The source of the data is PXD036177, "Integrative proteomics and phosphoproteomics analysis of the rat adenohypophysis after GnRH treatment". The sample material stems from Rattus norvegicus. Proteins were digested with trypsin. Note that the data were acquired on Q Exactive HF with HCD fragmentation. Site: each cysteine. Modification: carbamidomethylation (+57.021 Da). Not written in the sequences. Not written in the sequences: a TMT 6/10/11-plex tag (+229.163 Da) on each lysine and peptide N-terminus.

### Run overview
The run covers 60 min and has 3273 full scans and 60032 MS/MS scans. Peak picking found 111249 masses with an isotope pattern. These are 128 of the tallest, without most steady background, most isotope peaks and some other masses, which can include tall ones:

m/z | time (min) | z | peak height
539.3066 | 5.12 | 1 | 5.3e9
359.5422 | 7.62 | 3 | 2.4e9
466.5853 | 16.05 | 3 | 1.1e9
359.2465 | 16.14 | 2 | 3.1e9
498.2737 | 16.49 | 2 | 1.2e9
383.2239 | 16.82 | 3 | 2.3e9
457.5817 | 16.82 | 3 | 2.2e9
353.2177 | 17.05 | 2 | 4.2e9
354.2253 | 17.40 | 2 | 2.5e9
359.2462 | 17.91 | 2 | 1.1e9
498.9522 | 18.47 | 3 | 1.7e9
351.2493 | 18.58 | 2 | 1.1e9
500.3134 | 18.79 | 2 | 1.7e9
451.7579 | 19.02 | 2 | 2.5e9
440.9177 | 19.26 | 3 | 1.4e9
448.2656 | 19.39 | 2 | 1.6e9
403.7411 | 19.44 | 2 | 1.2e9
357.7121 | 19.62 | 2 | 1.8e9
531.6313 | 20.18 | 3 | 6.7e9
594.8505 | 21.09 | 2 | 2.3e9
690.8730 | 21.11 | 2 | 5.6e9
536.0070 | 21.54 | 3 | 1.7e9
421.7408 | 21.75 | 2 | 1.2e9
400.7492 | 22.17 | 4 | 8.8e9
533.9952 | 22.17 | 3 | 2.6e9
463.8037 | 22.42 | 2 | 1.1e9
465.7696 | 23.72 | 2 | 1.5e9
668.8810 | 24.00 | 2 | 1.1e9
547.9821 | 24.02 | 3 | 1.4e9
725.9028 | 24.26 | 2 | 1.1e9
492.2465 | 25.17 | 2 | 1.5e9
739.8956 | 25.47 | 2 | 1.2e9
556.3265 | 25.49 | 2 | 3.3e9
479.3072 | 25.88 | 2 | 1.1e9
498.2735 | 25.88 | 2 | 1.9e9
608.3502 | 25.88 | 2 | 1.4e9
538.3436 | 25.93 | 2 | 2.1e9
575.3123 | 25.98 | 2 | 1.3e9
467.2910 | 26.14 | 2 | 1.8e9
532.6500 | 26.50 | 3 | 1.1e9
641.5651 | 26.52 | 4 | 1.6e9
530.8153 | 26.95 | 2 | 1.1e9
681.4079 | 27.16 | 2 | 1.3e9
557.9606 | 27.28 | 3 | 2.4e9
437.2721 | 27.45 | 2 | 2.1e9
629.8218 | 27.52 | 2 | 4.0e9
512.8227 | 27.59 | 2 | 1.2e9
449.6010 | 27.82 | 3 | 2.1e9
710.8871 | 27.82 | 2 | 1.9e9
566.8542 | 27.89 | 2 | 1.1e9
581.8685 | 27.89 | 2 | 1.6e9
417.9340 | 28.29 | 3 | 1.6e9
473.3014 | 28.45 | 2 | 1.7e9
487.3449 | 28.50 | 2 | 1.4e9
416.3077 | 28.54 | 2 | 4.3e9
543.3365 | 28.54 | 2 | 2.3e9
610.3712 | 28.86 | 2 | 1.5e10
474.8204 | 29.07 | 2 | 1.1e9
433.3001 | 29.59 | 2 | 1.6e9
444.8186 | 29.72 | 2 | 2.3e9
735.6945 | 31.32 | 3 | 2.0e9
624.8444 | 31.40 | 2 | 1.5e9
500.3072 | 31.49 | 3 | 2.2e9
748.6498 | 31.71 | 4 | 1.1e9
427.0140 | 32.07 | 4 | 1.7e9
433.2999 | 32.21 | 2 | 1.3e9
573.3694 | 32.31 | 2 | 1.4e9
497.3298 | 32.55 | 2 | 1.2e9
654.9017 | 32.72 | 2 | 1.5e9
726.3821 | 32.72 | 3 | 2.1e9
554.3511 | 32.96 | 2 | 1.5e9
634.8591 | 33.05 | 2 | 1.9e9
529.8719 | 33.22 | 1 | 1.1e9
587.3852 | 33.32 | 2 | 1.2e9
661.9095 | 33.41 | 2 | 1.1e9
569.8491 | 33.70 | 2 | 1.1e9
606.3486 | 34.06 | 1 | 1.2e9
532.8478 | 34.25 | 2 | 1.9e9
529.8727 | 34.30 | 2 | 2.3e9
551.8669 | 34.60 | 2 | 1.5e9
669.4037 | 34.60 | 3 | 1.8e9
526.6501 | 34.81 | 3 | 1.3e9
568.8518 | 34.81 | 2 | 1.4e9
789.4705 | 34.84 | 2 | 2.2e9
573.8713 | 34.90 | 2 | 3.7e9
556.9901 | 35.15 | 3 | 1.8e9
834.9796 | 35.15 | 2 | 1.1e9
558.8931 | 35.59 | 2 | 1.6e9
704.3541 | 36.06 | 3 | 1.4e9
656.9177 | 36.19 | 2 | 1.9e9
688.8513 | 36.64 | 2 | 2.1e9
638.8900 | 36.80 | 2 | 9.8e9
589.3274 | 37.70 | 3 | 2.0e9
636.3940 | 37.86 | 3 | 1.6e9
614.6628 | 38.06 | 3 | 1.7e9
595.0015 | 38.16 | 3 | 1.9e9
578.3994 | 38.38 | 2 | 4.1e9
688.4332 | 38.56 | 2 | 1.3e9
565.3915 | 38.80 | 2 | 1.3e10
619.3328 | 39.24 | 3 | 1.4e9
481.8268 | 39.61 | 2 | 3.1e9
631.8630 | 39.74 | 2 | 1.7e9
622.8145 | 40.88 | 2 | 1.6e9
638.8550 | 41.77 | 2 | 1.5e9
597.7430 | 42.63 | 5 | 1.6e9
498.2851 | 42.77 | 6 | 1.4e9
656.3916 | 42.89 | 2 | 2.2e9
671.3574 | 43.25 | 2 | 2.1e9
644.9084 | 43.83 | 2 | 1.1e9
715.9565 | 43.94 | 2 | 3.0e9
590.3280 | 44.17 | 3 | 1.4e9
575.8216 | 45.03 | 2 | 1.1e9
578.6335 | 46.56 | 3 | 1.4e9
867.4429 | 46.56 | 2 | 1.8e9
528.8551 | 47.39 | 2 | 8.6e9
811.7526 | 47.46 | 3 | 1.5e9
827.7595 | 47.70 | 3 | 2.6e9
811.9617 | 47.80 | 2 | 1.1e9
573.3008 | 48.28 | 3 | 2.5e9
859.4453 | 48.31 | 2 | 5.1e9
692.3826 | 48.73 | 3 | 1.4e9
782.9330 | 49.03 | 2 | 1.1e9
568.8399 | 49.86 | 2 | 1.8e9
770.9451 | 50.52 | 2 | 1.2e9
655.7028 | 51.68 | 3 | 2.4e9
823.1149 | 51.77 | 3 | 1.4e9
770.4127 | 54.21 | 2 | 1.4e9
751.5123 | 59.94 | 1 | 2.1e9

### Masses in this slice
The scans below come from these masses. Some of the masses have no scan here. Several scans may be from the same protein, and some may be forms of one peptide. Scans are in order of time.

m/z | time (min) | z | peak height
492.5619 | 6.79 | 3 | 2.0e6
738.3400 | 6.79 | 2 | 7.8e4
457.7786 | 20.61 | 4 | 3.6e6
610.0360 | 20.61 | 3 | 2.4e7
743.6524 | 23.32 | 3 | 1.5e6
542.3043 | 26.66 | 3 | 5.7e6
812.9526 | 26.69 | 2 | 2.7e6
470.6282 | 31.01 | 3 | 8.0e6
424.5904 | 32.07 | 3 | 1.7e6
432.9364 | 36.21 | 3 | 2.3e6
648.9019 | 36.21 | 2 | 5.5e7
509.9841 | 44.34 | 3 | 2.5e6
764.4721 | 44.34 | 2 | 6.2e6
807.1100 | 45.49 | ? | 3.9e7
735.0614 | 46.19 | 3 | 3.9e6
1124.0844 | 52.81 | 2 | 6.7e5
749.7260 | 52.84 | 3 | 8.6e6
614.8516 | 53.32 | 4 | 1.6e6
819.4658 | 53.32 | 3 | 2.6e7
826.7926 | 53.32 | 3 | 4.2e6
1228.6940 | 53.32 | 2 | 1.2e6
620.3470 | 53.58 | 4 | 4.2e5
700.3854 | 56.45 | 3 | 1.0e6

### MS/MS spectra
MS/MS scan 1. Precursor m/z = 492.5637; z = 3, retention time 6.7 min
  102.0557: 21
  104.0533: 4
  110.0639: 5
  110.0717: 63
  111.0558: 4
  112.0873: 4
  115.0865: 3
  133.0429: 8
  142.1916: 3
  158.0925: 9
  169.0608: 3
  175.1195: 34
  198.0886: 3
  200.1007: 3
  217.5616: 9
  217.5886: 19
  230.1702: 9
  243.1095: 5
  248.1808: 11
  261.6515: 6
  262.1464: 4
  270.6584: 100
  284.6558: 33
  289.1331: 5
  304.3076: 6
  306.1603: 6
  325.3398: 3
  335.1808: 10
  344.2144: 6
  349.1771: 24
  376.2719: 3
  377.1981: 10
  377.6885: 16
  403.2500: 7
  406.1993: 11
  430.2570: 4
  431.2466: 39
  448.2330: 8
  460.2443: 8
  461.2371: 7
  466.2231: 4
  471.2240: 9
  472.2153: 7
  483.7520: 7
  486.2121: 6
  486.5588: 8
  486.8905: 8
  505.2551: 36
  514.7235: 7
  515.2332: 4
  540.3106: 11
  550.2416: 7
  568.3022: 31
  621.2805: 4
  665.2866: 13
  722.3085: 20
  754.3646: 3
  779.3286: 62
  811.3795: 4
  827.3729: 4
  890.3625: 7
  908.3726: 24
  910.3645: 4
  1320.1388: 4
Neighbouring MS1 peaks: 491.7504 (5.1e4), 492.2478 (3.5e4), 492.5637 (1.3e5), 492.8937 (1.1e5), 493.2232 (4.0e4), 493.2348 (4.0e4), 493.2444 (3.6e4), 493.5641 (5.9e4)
Best hit: NSHEGGCGAAMR
Chance of being right: 99%
Annotation: 175.1195: y1, 306.1603: y2, 377.1981: y3, 448.2330: y4, 505.2551: y5, 665.2866: y6, 722.3085: y7, 779.3286: y8, 908.3726: y9, 344.2144: b1, 431.2466: b2, 568.3022: b3, 284.6558: b3^2, 349.1771: b4^2, 754.3646: b5, 377.6885: b5^2, 811.3795: b6, 406.1993: b6^2, 486.2121: b7^2, 514.7235: b8^2, 550.2416: b9^2, 158.0925: y1-NH3, 289.1331: y2-NH3, 890.3625: y9-H2O, 403.2500: a2, 540.3106: a3, 486.5588: precursor-H2O^3, 486.8905: precursor-NH3^3, 102.0557: imm(E), 104.0533: imm(M), 110.0717: imm(H), 112.0873: imm(R-NH3), 133.0429: imm(C(cam)), 230.1702: tag ion

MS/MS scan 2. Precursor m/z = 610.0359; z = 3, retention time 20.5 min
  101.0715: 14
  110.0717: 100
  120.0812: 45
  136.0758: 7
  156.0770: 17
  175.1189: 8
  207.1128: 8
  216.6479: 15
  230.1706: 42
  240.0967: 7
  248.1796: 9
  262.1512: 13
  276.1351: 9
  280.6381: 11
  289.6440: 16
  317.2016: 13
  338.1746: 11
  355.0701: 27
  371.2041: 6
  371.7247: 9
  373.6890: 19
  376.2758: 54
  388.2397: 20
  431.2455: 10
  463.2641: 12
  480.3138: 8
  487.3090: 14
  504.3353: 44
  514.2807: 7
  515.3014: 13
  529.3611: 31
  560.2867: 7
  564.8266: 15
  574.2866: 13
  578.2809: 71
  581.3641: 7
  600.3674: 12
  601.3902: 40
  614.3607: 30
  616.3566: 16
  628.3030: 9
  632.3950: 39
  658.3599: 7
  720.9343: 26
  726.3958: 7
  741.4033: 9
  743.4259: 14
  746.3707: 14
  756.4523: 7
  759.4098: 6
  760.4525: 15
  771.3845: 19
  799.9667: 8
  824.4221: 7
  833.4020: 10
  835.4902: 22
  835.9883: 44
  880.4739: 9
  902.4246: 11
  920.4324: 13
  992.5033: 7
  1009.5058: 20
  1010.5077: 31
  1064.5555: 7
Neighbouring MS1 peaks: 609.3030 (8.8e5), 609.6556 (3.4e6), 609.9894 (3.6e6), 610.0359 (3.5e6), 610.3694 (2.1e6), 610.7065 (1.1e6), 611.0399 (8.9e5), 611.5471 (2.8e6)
Best hit: SAPGGGN[Deamidated]KVPQK
Chance of being right: 98%
Annotation: 376.2758: y1, 504.3353: y2, 601.3902: y3, 529.3611: y5^2, 720.9343: y10^2, 756.4523: y11^2, 317.2016: b1, 388.2397: b2, 771.3845: b7, 564.8266: b8^2, 614.3607: b9^2, 487.3090: y2-NH3, 101.0715: imm(Q), 230.1706: tag ion

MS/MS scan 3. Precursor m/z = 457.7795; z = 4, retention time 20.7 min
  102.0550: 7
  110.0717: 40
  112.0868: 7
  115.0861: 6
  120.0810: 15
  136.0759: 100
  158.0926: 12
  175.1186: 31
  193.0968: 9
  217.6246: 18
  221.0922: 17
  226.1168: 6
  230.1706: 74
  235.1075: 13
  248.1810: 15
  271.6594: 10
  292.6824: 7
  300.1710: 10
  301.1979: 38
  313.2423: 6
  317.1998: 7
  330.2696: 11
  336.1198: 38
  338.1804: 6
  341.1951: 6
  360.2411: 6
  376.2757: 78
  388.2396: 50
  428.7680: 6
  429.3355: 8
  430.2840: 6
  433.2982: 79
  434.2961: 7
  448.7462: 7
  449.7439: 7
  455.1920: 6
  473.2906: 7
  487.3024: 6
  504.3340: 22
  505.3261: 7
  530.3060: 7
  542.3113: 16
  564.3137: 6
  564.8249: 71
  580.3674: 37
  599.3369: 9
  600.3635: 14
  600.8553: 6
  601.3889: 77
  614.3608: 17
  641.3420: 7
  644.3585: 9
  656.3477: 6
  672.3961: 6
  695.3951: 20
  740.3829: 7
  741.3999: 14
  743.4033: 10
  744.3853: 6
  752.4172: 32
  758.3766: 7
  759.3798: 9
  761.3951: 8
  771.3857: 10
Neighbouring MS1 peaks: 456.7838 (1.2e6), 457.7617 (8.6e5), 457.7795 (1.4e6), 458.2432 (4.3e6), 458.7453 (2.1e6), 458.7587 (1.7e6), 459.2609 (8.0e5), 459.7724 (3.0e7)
Same neutral mass as scan 2, in a different charge state and at about the same time. Shared peaks include scan 2's b1, b2, b7, b8^2, b9^2, y1, y2 and y3.
Best hit: SAPGGGN[Deamidated]KVPQK
Chance of being right: 98%
Annotation: 376.2757: y1, 504.3340: y2, 601.3889: y3, 301.1979: y3^2, 672.3961: y9^2, 317.1998: b1, 388.2396: b2, 542.3113: b4, 599.3369: b5, 656.3477: b6, 771.3857: b7, 564.8249: b8^2, 614.3608: b9^2, 487.3024: y2-NH3, 292.6824: y3-NH3^2, 360.2411: a2, 226.1168: internal-APG, 230.1706: tag ion

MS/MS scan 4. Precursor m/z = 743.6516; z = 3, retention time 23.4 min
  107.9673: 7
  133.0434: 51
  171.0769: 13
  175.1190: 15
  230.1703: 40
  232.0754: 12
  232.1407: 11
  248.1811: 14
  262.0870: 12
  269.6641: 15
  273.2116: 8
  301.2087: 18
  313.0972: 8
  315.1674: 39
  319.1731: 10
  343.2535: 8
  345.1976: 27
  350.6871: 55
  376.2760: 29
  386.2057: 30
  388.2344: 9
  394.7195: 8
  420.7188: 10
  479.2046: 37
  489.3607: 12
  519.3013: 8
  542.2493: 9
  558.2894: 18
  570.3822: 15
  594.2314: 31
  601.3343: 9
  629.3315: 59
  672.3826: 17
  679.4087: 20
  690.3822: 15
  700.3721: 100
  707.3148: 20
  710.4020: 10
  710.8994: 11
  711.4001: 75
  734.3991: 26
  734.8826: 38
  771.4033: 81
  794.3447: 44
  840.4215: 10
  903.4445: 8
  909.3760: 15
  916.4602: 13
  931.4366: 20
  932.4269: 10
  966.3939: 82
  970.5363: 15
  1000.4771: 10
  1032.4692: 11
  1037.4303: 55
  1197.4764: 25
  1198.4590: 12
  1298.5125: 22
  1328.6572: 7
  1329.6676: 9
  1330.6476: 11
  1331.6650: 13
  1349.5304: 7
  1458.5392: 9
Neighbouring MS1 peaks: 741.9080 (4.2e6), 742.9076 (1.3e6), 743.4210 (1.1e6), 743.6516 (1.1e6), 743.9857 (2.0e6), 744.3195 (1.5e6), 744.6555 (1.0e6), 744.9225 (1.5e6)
Best hit: APCAAACTCAGDSLDCSGR
Chance of being right: 99%
Annotation: 175.1190: y1, 232.1407: y2, 319.1731: y3, 479.2046: y4, 594.2314: y5, 707.3148: y6, 794.3447: y7, 909.3760: y8, 966.3939: y9, 1037.4303: y10, 1197.4764: y11, 1298.5125: y12, 1458.5392: y13, 301.2087: b1, 558.2894: b3, 629.3315: b4, 700.3721: b5, 771.4033: b6, 931.4366: b7, 1032.4692: b8, 273.2116: a1, 601.3343: a4, 903.4445: a7, 232.0754: internal-CA, 262.0870: internal-CT, 133.0434: imm(C(cam)), 230.1703: tag ion

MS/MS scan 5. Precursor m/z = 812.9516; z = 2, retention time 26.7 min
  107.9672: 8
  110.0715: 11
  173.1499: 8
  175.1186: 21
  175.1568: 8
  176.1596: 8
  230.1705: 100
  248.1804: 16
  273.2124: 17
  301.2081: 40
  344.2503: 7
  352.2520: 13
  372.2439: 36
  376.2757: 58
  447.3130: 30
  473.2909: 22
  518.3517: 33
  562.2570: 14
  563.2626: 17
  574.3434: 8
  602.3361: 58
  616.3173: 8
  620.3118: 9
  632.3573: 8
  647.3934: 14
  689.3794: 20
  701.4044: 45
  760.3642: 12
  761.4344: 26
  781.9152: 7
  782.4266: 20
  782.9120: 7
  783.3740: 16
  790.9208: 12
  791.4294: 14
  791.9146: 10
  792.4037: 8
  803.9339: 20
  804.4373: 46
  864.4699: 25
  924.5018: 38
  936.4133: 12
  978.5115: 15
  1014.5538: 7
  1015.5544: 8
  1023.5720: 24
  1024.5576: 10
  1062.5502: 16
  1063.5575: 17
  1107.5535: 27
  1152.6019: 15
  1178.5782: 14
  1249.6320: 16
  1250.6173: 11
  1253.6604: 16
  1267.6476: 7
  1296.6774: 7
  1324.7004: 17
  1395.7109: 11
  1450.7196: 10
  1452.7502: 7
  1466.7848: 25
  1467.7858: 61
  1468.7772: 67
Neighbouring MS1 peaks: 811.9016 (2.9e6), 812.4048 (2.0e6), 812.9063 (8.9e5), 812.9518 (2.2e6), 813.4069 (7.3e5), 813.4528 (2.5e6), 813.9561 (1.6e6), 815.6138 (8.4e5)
Best hit: AATEVYNEAAK
Chance of being right: 99%
Annotation: 376.2757: y1, 447.3130: y2, 518.3517: y3, 647.3934: y4, 761.4344: y5, 924.5018: y6, 1023.5720: y7, 1152.6019: y8, 1253.6604: y9, 1324.7004: y10, 301.2081: b1, 372.2439: b2, 473.2909: b3, 602.3361: b4, 701.4044: b5, 864.4699: b6, 978.5115: b7, 1107.5535: b8, 1178.5782: b9, 1249.6320: b10, 273.2124: a1, 344.2503: a2, 574.3434: a4, 804.4373: precursor-NH3^2, 230.1705: tag ion

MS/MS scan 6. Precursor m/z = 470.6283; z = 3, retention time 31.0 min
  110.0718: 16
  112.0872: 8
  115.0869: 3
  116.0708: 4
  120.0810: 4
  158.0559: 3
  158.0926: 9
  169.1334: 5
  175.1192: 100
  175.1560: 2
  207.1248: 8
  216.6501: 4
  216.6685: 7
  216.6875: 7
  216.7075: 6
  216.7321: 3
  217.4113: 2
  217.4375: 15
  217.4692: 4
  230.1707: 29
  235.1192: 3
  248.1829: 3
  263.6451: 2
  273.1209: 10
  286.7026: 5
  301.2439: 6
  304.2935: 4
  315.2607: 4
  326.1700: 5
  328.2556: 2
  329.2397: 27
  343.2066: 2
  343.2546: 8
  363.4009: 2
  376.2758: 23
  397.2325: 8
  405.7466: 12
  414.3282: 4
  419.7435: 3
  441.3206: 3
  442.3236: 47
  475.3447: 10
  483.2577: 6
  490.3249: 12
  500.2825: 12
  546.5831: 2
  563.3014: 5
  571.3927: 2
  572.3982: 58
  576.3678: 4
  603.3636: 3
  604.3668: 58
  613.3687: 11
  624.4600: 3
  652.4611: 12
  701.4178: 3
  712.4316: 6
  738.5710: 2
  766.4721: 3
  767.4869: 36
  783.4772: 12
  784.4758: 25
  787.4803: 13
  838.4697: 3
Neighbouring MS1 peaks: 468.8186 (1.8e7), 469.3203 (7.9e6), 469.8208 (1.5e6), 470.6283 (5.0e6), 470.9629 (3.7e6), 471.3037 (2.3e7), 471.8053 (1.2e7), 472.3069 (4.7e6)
Best hit: IFNPHPVK
Chance of being right: 99%
Annotation: 376.2758: y1, 475.3447: y2, 572.3982: y3, 286.7026: y3^2, 343.2546: b1, 490.3249: b2, 604.3668: b3, 701.4178: b4, 419.7435: b5^2, 315.2607: a1, 576.3678: a3, 110.0718: imm(H), 120.0810: imm(F), 230.1707: tag ion

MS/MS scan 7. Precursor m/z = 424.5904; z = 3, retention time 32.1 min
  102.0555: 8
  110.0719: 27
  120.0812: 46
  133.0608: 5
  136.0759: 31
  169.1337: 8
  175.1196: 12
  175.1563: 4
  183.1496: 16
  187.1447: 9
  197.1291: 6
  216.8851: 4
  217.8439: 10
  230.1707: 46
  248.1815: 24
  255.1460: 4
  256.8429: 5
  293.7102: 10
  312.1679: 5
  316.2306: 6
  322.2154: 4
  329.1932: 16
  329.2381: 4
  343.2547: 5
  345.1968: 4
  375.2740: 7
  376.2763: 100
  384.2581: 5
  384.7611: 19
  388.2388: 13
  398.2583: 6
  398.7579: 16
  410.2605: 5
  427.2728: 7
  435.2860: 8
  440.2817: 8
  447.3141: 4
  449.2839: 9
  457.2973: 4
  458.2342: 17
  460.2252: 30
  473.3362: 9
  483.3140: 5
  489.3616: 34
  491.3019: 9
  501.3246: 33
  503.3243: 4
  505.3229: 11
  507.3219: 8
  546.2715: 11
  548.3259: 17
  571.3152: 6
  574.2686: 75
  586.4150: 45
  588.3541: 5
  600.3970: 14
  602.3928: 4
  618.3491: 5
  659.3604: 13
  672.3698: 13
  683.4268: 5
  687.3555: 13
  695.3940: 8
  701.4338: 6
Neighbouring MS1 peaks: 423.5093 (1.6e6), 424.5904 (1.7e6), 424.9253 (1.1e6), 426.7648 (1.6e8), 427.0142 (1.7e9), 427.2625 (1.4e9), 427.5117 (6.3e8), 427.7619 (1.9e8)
Best hit: GTIVTIEGPR
Chance of being right: 99%
Annotation: 175.1196: y1, 329.1932: y3, 458.2342: y4, 571.3152: y5, 672.3698: y6, 388.2388: b2, 501.3246: b3, 600.3970: b4, 701.4338: b5, 255.1460: y2-NH3, 312.1679: y3-NH3, 483.3140: b3-H2O, 683.4268: b5-H2O, 473.3362: a3, 102.0555: imm(E), 230.1707: tag ion

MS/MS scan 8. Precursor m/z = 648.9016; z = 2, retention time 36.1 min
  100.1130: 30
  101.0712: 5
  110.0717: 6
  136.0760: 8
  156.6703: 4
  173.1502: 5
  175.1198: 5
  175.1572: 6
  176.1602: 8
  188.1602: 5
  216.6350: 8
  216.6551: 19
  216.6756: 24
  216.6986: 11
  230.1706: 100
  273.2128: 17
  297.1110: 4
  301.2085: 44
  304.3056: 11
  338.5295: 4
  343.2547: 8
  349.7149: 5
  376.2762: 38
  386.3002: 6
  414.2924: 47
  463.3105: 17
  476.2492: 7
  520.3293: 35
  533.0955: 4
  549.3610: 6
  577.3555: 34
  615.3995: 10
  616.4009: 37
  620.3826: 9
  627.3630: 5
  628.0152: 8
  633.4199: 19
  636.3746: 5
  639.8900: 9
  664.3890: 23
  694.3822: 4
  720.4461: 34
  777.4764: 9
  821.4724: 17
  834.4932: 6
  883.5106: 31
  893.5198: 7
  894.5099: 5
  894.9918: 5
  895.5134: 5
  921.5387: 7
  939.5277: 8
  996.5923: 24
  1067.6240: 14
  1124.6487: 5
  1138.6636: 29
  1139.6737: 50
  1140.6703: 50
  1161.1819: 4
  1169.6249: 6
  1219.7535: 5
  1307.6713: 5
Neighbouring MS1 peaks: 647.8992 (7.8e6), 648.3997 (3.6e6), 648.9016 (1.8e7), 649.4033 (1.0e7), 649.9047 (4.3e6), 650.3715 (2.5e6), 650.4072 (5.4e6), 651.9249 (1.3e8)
Best hit: ALYSLGSK
Chance of being right: 99%
Annotation: 376.2762: y1, 463.3105: y2, 520.3293: y3, 633.4199: y4, 720.4461: y5, 883.5106: y6, 996.5923: y7, 301.2085: b1, 414.2924: b2, 577.3555: b3, 664.3890: b4, 777.4764: b5, 834.4932: b6, 615.3995: y4-H2O, 273.2128: a1, 386.3002: a2, 549.3610: a3, 639.8900: precursor-H2O^2, 136.0760: imm(Y), 230.1706: tag ion

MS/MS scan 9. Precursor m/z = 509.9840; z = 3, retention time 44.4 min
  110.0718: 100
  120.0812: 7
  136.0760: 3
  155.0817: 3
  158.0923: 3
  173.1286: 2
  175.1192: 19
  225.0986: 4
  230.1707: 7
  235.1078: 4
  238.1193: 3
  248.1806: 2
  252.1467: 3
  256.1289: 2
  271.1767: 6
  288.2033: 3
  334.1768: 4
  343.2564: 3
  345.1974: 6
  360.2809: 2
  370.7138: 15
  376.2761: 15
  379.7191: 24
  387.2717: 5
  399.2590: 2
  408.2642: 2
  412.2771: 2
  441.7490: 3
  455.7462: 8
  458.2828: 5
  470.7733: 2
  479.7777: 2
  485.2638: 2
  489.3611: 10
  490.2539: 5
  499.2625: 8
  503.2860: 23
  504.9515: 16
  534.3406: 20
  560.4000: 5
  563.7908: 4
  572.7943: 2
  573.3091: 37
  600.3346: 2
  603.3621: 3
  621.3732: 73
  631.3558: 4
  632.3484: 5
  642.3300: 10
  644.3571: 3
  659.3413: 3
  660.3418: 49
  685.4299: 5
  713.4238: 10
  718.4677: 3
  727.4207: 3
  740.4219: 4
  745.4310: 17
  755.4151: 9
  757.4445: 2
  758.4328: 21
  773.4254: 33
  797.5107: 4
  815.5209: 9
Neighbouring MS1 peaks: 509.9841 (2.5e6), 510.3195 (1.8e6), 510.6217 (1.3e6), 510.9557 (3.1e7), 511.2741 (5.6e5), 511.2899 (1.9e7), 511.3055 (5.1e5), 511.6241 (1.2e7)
Best hit: ICPLPGTALK
Chance of being right: 90%
Annotation: 376.2761: y1, 489.3611: y2, 560.4000: y3, 718.4677: y5, 815.5209: y6, 408.2642: y6^2, 343.2564: b1, 503.2860: b2, 600.3346: b3, 713.4238: b4, 797.5107: y6-H2O, 399.2590: y6-H2O^2, 685.4299: a4, 230.1707: tag ion
Looks chimeric with: DLDSLHSFVLR/3 at m/z 510.96, with 175.1192: y1, 288.2033: y2, 387.2717: y3, 458.2828: b2, 534.3406: y4, 573.3091: b3, 621.3732: y5, 660.3418: b4, 758.4328: y6, 773.4254: b5

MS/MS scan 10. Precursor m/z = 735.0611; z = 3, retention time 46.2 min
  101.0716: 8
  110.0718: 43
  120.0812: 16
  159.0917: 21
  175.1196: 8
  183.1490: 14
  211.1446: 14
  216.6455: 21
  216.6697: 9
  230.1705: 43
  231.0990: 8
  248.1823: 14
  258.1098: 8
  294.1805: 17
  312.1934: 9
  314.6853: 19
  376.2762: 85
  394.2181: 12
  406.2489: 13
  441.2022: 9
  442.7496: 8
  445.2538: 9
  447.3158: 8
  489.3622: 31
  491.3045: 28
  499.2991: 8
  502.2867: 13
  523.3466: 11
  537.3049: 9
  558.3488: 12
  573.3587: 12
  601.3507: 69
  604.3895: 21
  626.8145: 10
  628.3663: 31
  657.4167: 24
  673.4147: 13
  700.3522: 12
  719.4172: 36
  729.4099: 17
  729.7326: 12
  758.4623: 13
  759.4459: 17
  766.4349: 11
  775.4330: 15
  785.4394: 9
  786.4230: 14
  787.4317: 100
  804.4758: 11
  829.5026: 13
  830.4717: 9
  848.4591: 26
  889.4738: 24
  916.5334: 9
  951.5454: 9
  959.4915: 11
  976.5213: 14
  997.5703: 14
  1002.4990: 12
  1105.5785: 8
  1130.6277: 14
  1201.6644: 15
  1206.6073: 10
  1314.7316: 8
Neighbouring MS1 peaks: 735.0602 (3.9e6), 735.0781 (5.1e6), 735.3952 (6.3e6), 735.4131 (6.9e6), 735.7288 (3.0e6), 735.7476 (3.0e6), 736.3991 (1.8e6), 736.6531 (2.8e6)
Best hit: SQGVWPLTEQEDDLK
Chance of being right: 99%
Annotation: 376.2762: y1, 489.3622: y2, 604.3895: y3, 719.4172: y4, 848.4591: y5, 976.5213: y6, 1206.6073: y8, 502.2867: b3, 601.3507: b4, 787.4317: b5, 997.5703: b7, 294.1805: y3-NH3^2, 959.4915: y6-NH3, 573.3587: a4, 183.1490: internal-PL-CO, 211.1446: internal-PL, 231.0990: internal-TE, 258.1098: internal-EQ, 312.1934: internal-PLT, 101.0716: imm(Q), 159.0917: imm(W), 230.1705: tag ion

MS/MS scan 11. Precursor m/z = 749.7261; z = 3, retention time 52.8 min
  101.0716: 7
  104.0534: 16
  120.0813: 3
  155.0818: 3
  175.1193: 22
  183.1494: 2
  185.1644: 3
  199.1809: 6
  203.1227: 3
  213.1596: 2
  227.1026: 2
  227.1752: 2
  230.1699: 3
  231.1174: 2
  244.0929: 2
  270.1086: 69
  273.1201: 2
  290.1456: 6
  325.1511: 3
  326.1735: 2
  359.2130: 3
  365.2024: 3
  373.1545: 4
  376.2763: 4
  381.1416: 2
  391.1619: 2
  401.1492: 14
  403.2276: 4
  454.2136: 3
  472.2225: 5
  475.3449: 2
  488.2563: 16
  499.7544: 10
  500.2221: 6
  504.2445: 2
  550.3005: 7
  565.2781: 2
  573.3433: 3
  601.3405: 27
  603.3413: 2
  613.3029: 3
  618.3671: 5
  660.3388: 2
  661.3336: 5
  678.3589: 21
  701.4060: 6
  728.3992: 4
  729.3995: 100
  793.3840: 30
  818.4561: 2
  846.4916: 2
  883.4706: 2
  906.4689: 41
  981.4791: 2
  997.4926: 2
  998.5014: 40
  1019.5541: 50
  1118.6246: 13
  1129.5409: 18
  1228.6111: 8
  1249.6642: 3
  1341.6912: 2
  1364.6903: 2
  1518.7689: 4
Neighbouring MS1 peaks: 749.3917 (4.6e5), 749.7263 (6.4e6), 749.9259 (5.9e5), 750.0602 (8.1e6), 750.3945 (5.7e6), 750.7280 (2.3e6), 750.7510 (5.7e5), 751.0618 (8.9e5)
Best hit: EEIQPGDMVIIDQFIDR
Chance of being right: 99%
Annotation: 175.1193: y1, 290.1456: y2, 403.2276: y3, 550.3005: y4, 678.3589: y5, 793.3840: y6, 906.4689: y7, 1019.5541: y8, 1118.6246: y9, 1249.6642: y10, 1364.6903: y11, 1518.7689: y13, 359.2130: b1, 488.2563: b2, 601.3405: b3, 729.3995: b4, 883.4706: b6, 998.5014: b7, 1129.5409: b8, 1228.6111: b9, 1341.6912: b10, 273.1201: y2-NH3, 661.3336: y5-NH3, 981.4791: b7-NH3, 573.3433: a3, 701.4060: a4, 155.0818: internal-PG, 185.1644: internal-VI-CO, 199.1809: internal-II-CO, 203.1227: internal-MV-CO, 213.1596: internal-VI, 227.1752: internal-II, 231.1174: internal-MV, 244.0929: internal-DQ, 270.1086: internal-PGD, 391.1619: internal-DQF, 401.1492: internal-PGDM, 500.2221: internal-PGDMV, 504.2445: internal-IDQF, 613.3029: internal-PGDMVI, 101.0716: imm(Q), 104.0534: imm(M), 120.0813: imm(F), 230.1699: tag ion

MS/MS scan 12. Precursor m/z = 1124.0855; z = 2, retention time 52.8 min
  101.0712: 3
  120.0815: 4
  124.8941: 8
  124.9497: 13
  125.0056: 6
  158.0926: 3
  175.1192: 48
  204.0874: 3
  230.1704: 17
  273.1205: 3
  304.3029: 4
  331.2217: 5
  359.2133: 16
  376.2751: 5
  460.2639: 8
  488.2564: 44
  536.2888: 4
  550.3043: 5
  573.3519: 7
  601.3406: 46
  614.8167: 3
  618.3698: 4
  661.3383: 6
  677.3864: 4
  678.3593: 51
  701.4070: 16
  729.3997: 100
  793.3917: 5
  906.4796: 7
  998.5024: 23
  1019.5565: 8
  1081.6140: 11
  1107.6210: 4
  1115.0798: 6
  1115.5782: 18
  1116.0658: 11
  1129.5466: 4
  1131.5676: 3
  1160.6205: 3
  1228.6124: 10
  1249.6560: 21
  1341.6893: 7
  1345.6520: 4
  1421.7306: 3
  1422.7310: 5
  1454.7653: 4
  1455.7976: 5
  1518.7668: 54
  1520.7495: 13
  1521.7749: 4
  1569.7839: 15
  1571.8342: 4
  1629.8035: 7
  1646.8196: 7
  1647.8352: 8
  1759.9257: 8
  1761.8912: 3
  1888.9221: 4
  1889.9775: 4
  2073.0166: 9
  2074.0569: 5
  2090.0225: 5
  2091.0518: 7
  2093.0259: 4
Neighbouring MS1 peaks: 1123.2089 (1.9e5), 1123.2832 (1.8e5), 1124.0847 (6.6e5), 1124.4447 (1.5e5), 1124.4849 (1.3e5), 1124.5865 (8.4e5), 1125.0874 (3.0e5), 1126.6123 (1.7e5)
The same neutral mass as scan 11, in a different charge state and at about the same time. The peaks in common include that scan's y1, y4, y5, y6, y7, y8, y10 and y13.
Best hit: EEIQPGDMVIIDQFIDR
Chance of being right: 99%
Annotation: 175.1192: y1, 550.3043: y4, 678.3593: y5, 793.3917: y6, 906.4796: y7, 1019.5565: y8, 1249.6560: y10, 1421.7306: y12, 1518.7668: y13, 1646.8196: y14, 1759.9257: y15, 1888.9221: y16, 359.2133: b1, 488.2564: b2, 601.3406: b3, 729.3997: b4, 998.5024: b7, 1129.5466: b8, 1228.6124: b9, 1341.6893: b10, 1454.7653: b11, 1569.7839: b12, 2073.0166: b16, 158.0926: y1-NH3, 273.1205: y2-NH3, 661.3383: y5-NH3, 1629.8035: y14-NH3, 331.2217: a1, 460.2639: a2, 573.3519: a3, 701.4070: a4, 1115.0798: precursor-H2O^2, 1115.5782: precursor-NH3^2, 101.0712: imm(Q), 120.0815: imm(F), 230.1704: tag ion, 1422.7310: y12 iso1, 1647.8352: y14 iso1

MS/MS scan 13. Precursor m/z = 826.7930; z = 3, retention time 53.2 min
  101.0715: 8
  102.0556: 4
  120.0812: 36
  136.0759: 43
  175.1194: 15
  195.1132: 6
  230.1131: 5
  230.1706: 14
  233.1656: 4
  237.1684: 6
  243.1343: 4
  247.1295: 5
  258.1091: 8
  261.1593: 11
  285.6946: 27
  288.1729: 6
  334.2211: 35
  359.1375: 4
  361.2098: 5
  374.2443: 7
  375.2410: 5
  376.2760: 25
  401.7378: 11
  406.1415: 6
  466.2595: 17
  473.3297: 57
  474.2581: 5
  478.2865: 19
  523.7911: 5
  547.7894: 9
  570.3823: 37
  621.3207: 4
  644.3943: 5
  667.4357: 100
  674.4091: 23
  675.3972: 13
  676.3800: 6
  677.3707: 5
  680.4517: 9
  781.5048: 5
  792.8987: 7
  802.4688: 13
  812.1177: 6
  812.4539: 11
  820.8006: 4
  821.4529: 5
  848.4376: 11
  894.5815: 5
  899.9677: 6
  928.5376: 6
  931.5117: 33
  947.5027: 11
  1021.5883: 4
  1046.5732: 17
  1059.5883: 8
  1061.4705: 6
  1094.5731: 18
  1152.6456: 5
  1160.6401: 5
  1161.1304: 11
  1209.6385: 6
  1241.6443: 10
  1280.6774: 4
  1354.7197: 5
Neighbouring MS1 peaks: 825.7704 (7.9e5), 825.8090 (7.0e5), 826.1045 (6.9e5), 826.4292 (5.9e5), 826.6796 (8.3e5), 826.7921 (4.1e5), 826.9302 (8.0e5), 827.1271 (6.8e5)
Best hit: MSVQPTVSLGGFEITPPVVLR with a sodium ion in place of a proton (+21.982 Da) (unlocalised)
Chance of being right: 40%
Annotation: 175.1194: y1, 680.4517: y6, 781.5048: y7, 894.5815: y8, 361.2098: b1, 1059.5883: b8, 820.8006: precursor-H2O^3, 101.0715: imm(Q), 120.0812: imm(F), 230.1706: tag ion

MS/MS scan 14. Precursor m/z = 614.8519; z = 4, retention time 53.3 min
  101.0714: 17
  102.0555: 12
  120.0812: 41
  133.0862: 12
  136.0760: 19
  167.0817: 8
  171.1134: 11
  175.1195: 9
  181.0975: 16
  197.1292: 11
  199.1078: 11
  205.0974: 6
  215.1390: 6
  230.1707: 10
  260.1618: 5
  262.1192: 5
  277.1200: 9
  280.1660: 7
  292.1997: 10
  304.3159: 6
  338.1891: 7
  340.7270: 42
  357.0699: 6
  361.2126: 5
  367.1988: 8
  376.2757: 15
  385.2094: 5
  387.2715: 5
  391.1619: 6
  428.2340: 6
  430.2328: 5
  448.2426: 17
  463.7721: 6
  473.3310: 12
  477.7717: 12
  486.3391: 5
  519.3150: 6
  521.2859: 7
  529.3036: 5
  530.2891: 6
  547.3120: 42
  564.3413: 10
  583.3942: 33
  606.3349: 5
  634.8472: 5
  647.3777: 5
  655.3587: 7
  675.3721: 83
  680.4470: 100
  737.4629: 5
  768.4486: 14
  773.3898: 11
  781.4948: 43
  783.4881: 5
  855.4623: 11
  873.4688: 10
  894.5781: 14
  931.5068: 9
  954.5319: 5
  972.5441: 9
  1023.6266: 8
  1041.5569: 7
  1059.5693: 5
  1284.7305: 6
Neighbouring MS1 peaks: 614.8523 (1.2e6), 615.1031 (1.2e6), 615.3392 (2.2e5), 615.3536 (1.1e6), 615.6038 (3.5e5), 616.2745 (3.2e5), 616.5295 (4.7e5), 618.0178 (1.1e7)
Best hit: MSVQPTVSLGGFEITPPVVLR
Chance of being right: 99%
Annotation: 175.1195: y1, 387.2715: y3, 486.3391: y4, 583.3942: y5, 292.1997: y5^2, 680.4470: y6, 340.7270: y6^2, 781.4948: y7, 894.5781: y8, 1023.6266: y9, 1284.7305: y12, 361.2126: b1, 448.2426: b2, 547.3120: b3, 675.3721: b4, 873.4688: b6, 972.5441: b7, 1059.5693: b8, 430.2328: b2-H2O, 529.3036: b3-H2O, 855.4623: b6-H2O, 954.5319: b7-H2O, 1041.5569: b8-H2O, 519.3150: a3, 647.3777: a4, 171.1134: internal-LG, 181.0975: internal-PT-H2O, 197.1292: internal-PV, 199.1078: internal-PT, 205.0974: internal-GF, 215.1390: internal-IT, 262.1192: internal-GGF, 277.1200: internal-FE, 385.2094: internal-PTVS, 391.1619: internal-GGFE, 101.0714: imm(Q), 102.0555: imm(E), 120.0812: imm(F), 230.1707: tag ion

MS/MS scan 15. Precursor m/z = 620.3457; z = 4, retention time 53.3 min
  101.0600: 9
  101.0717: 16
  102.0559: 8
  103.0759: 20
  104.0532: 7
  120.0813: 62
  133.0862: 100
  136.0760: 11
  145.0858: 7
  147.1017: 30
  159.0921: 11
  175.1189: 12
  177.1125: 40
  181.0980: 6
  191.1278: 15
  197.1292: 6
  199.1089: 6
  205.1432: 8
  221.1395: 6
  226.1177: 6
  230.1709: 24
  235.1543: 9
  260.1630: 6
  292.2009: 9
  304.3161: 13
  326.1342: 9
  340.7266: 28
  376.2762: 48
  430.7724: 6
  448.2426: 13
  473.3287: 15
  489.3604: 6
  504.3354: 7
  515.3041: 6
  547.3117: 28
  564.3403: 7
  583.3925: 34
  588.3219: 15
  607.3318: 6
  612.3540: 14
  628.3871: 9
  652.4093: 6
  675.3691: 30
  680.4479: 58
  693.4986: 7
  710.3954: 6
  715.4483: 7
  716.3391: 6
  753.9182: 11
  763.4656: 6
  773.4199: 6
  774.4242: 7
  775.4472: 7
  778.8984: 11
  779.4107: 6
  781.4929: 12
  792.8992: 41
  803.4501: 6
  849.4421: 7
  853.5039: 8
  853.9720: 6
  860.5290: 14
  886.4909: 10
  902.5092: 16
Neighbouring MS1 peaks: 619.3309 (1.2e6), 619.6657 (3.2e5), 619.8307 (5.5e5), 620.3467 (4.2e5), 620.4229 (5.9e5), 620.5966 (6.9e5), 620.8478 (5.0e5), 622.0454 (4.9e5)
Relative to scan 14, the neutral mass is about 21.98 Da heavier. Recurring here: that scan's b3, b4, y1, y5, y5^2, y6, y6^2 and y7.
Best hit: MSVQPTVSLGGFEITPPVVLR and a sodium ion in place of a proton (+21.982 Da), position not fixed by the fragments
Chance of being right: 90%
Annotation: 175.1189: y1, 583.3925: y5, 292.2009: y5^2, 680.4479: y6, 340.7266: y6^2, 781.4929: y7, 710.3954: y13^2, 753.9182: y14^2, 803.4501: y15^2, 853.9720: y16^2, 902.5092: y17^2, 448.2426: b2, 547.3117: b3, 675.3691: b4, 588.3219: y10-NH3^2, 101.0717: imm(Q), 104.0532: imm(M), 120.0813: imm(F), 230.1709: tag ion

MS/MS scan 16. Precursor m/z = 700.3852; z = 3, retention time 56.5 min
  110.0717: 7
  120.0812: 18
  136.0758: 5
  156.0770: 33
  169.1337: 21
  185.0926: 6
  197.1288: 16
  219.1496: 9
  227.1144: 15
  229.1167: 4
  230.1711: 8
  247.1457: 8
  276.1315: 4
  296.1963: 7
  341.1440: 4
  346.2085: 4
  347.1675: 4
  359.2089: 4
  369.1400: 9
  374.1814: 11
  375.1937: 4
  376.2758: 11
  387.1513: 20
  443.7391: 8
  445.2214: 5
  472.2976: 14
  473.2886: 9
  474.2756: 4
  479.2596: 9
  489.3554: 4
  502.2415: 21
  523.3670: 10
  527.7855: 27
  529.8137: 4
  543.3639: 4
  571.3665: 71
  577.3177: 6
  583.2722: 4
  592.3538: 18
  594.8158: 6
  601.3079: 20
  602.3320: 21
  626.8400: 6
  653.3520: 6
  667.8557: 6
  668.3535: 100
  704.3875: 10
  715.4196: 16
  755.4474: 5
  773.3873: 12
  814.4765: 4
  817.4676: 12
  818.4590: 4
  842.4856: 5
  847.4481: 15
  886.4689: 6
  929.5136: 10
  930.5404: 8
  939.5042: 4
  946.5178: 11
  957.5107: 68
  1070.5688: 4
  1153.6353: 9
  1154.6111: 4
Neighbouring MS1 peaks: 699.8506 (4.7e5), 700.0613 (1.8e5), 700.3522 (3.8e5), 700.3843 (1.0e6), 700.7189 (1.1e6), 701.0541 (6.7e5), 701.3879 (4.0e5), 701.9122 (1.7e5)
Best hit: ELVPSSDPVVFVVGAFAH
Chance of being right: 99%
Annotation: 156.0770: y1, 227.1144: y2, 374.1814: y3, 445.2214: y4, 502.2415: y5, 601.3079: y6, 847.4481: y8, 946.5178: y9, 359.2089: b1, 472.2976: b2, 571.3665: b3, 755.4474: b5, 842.4856: b6, 957.5107: b7, 1153.6353: b9, 939.5042: b7-H2O, 929.5136: a7, 169.1337: internal-VP-CO, 185.0926: internal-PS, 197.1288: internal-VP, 219.1496: internal-VF-CO, 247.1457: internal-VF, 296.1963: internal-PVV, 387.1513: internal-PSSD, 583.2722: internal-PSSDPV, 110.0717: imm(H), 120.0812: imm(F), 230.1711: tag ion

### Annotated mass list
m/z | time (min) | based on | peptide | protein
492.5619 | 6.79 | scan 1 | NSHEGGCGAAMR | Adprh
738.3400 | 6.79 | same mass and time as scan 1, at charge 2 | NSHEGGCGAAMR | Adprh
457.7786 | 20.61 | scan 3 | SAPGGGN[Deamidated]KVPQK | Npm1
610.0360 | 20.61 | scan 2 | SAPGGGN[Deamidated]KVPQK | Npm1
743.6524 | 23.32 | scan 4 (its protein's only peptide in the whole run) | APCAAACTCAGDSLDCSGR | Lrig1 (rests on one peptide)
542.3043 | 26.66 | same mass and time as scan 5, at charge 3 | AATEVYNEAAK | Bbs4
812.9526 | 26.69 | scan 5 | AATEVYNEAAK | Bbs4
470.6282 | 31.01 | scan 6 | IFNPHPVK | Bbs9
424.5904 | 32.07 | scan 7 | GTIVTIEGPR | Mtap
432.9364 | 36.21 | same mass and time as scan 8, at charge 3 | ALYSLGSK | Adprh
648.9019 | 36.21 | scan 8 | ALYSLGSK | Adprh
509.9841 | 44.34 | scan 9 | ICPLPGTALK | Itgav
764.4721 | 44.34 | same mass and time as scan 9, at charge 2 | ICPLPGTALK | Itgav
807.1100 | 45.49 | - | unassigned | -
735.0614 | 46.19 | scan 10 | SQGVWPLTEQEDDLK | Bbs9
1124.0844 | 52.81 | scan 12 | EEIQPGDMVIIDQFIDR | Mtap
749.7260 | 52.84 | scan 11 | EEIQPGDMVIIDQFIDR | Mtap
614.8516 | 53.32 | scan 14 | MSVQPTVSLGGFEITPPVVLR | Npm1
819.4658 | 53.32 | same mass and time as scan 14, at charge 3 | MSVQPTVSLGGFEITPPVVLR | Npm1
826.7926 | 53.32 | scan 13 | MSVQPTVSLGGFEITPPVVLR + a sodium ion in place of a proton (+21.982 Da) (site open) (only a guess) | Npm1, if the peptide is right
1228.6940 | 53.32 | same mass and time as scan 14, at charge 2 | MSVQPTVSLGGFEITPPVVLR | Npm1
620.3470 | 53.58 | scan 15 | MSVQPTVSLGGFEITPPVVLR plus a sodium ion in place of a proton (+21.982 Da), site not determined | Npm1
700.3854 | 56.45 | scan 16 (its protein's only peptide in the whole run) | ELVPSSDPVVFVVGAFAH | Emg1 (rests on one peptide)

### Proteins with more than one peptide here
- Scans 1 and 8: 2 peptides of ADP-ribosylhydrolase ARH1 (Adprh, Q02589). These scans cover residues 128-139 and 348-355 of its 362 residues.
- Scans 2, 3, 14 and 15: 2 peptides of Nucleophosmin (Npm1, P13084). These scans cover residues 81-101 and 143-154 of its 292 residues. Scan 13 may belong here too.
- Scans 6 and 10: 2 peptides of Bardet-Biedl syndrome 9 (Bbs9, A0A1B0GWY0). These scans cover residues 89-96 and 435-449 of its 918 residues.
- Scans 7, 11 and 12: 2 peptides of S-methyl-5'-thioadenosine phosphorylase (Mtap, A0A0G2K583). These scans cover residues 100-116 and 167-176 of its 283 residues.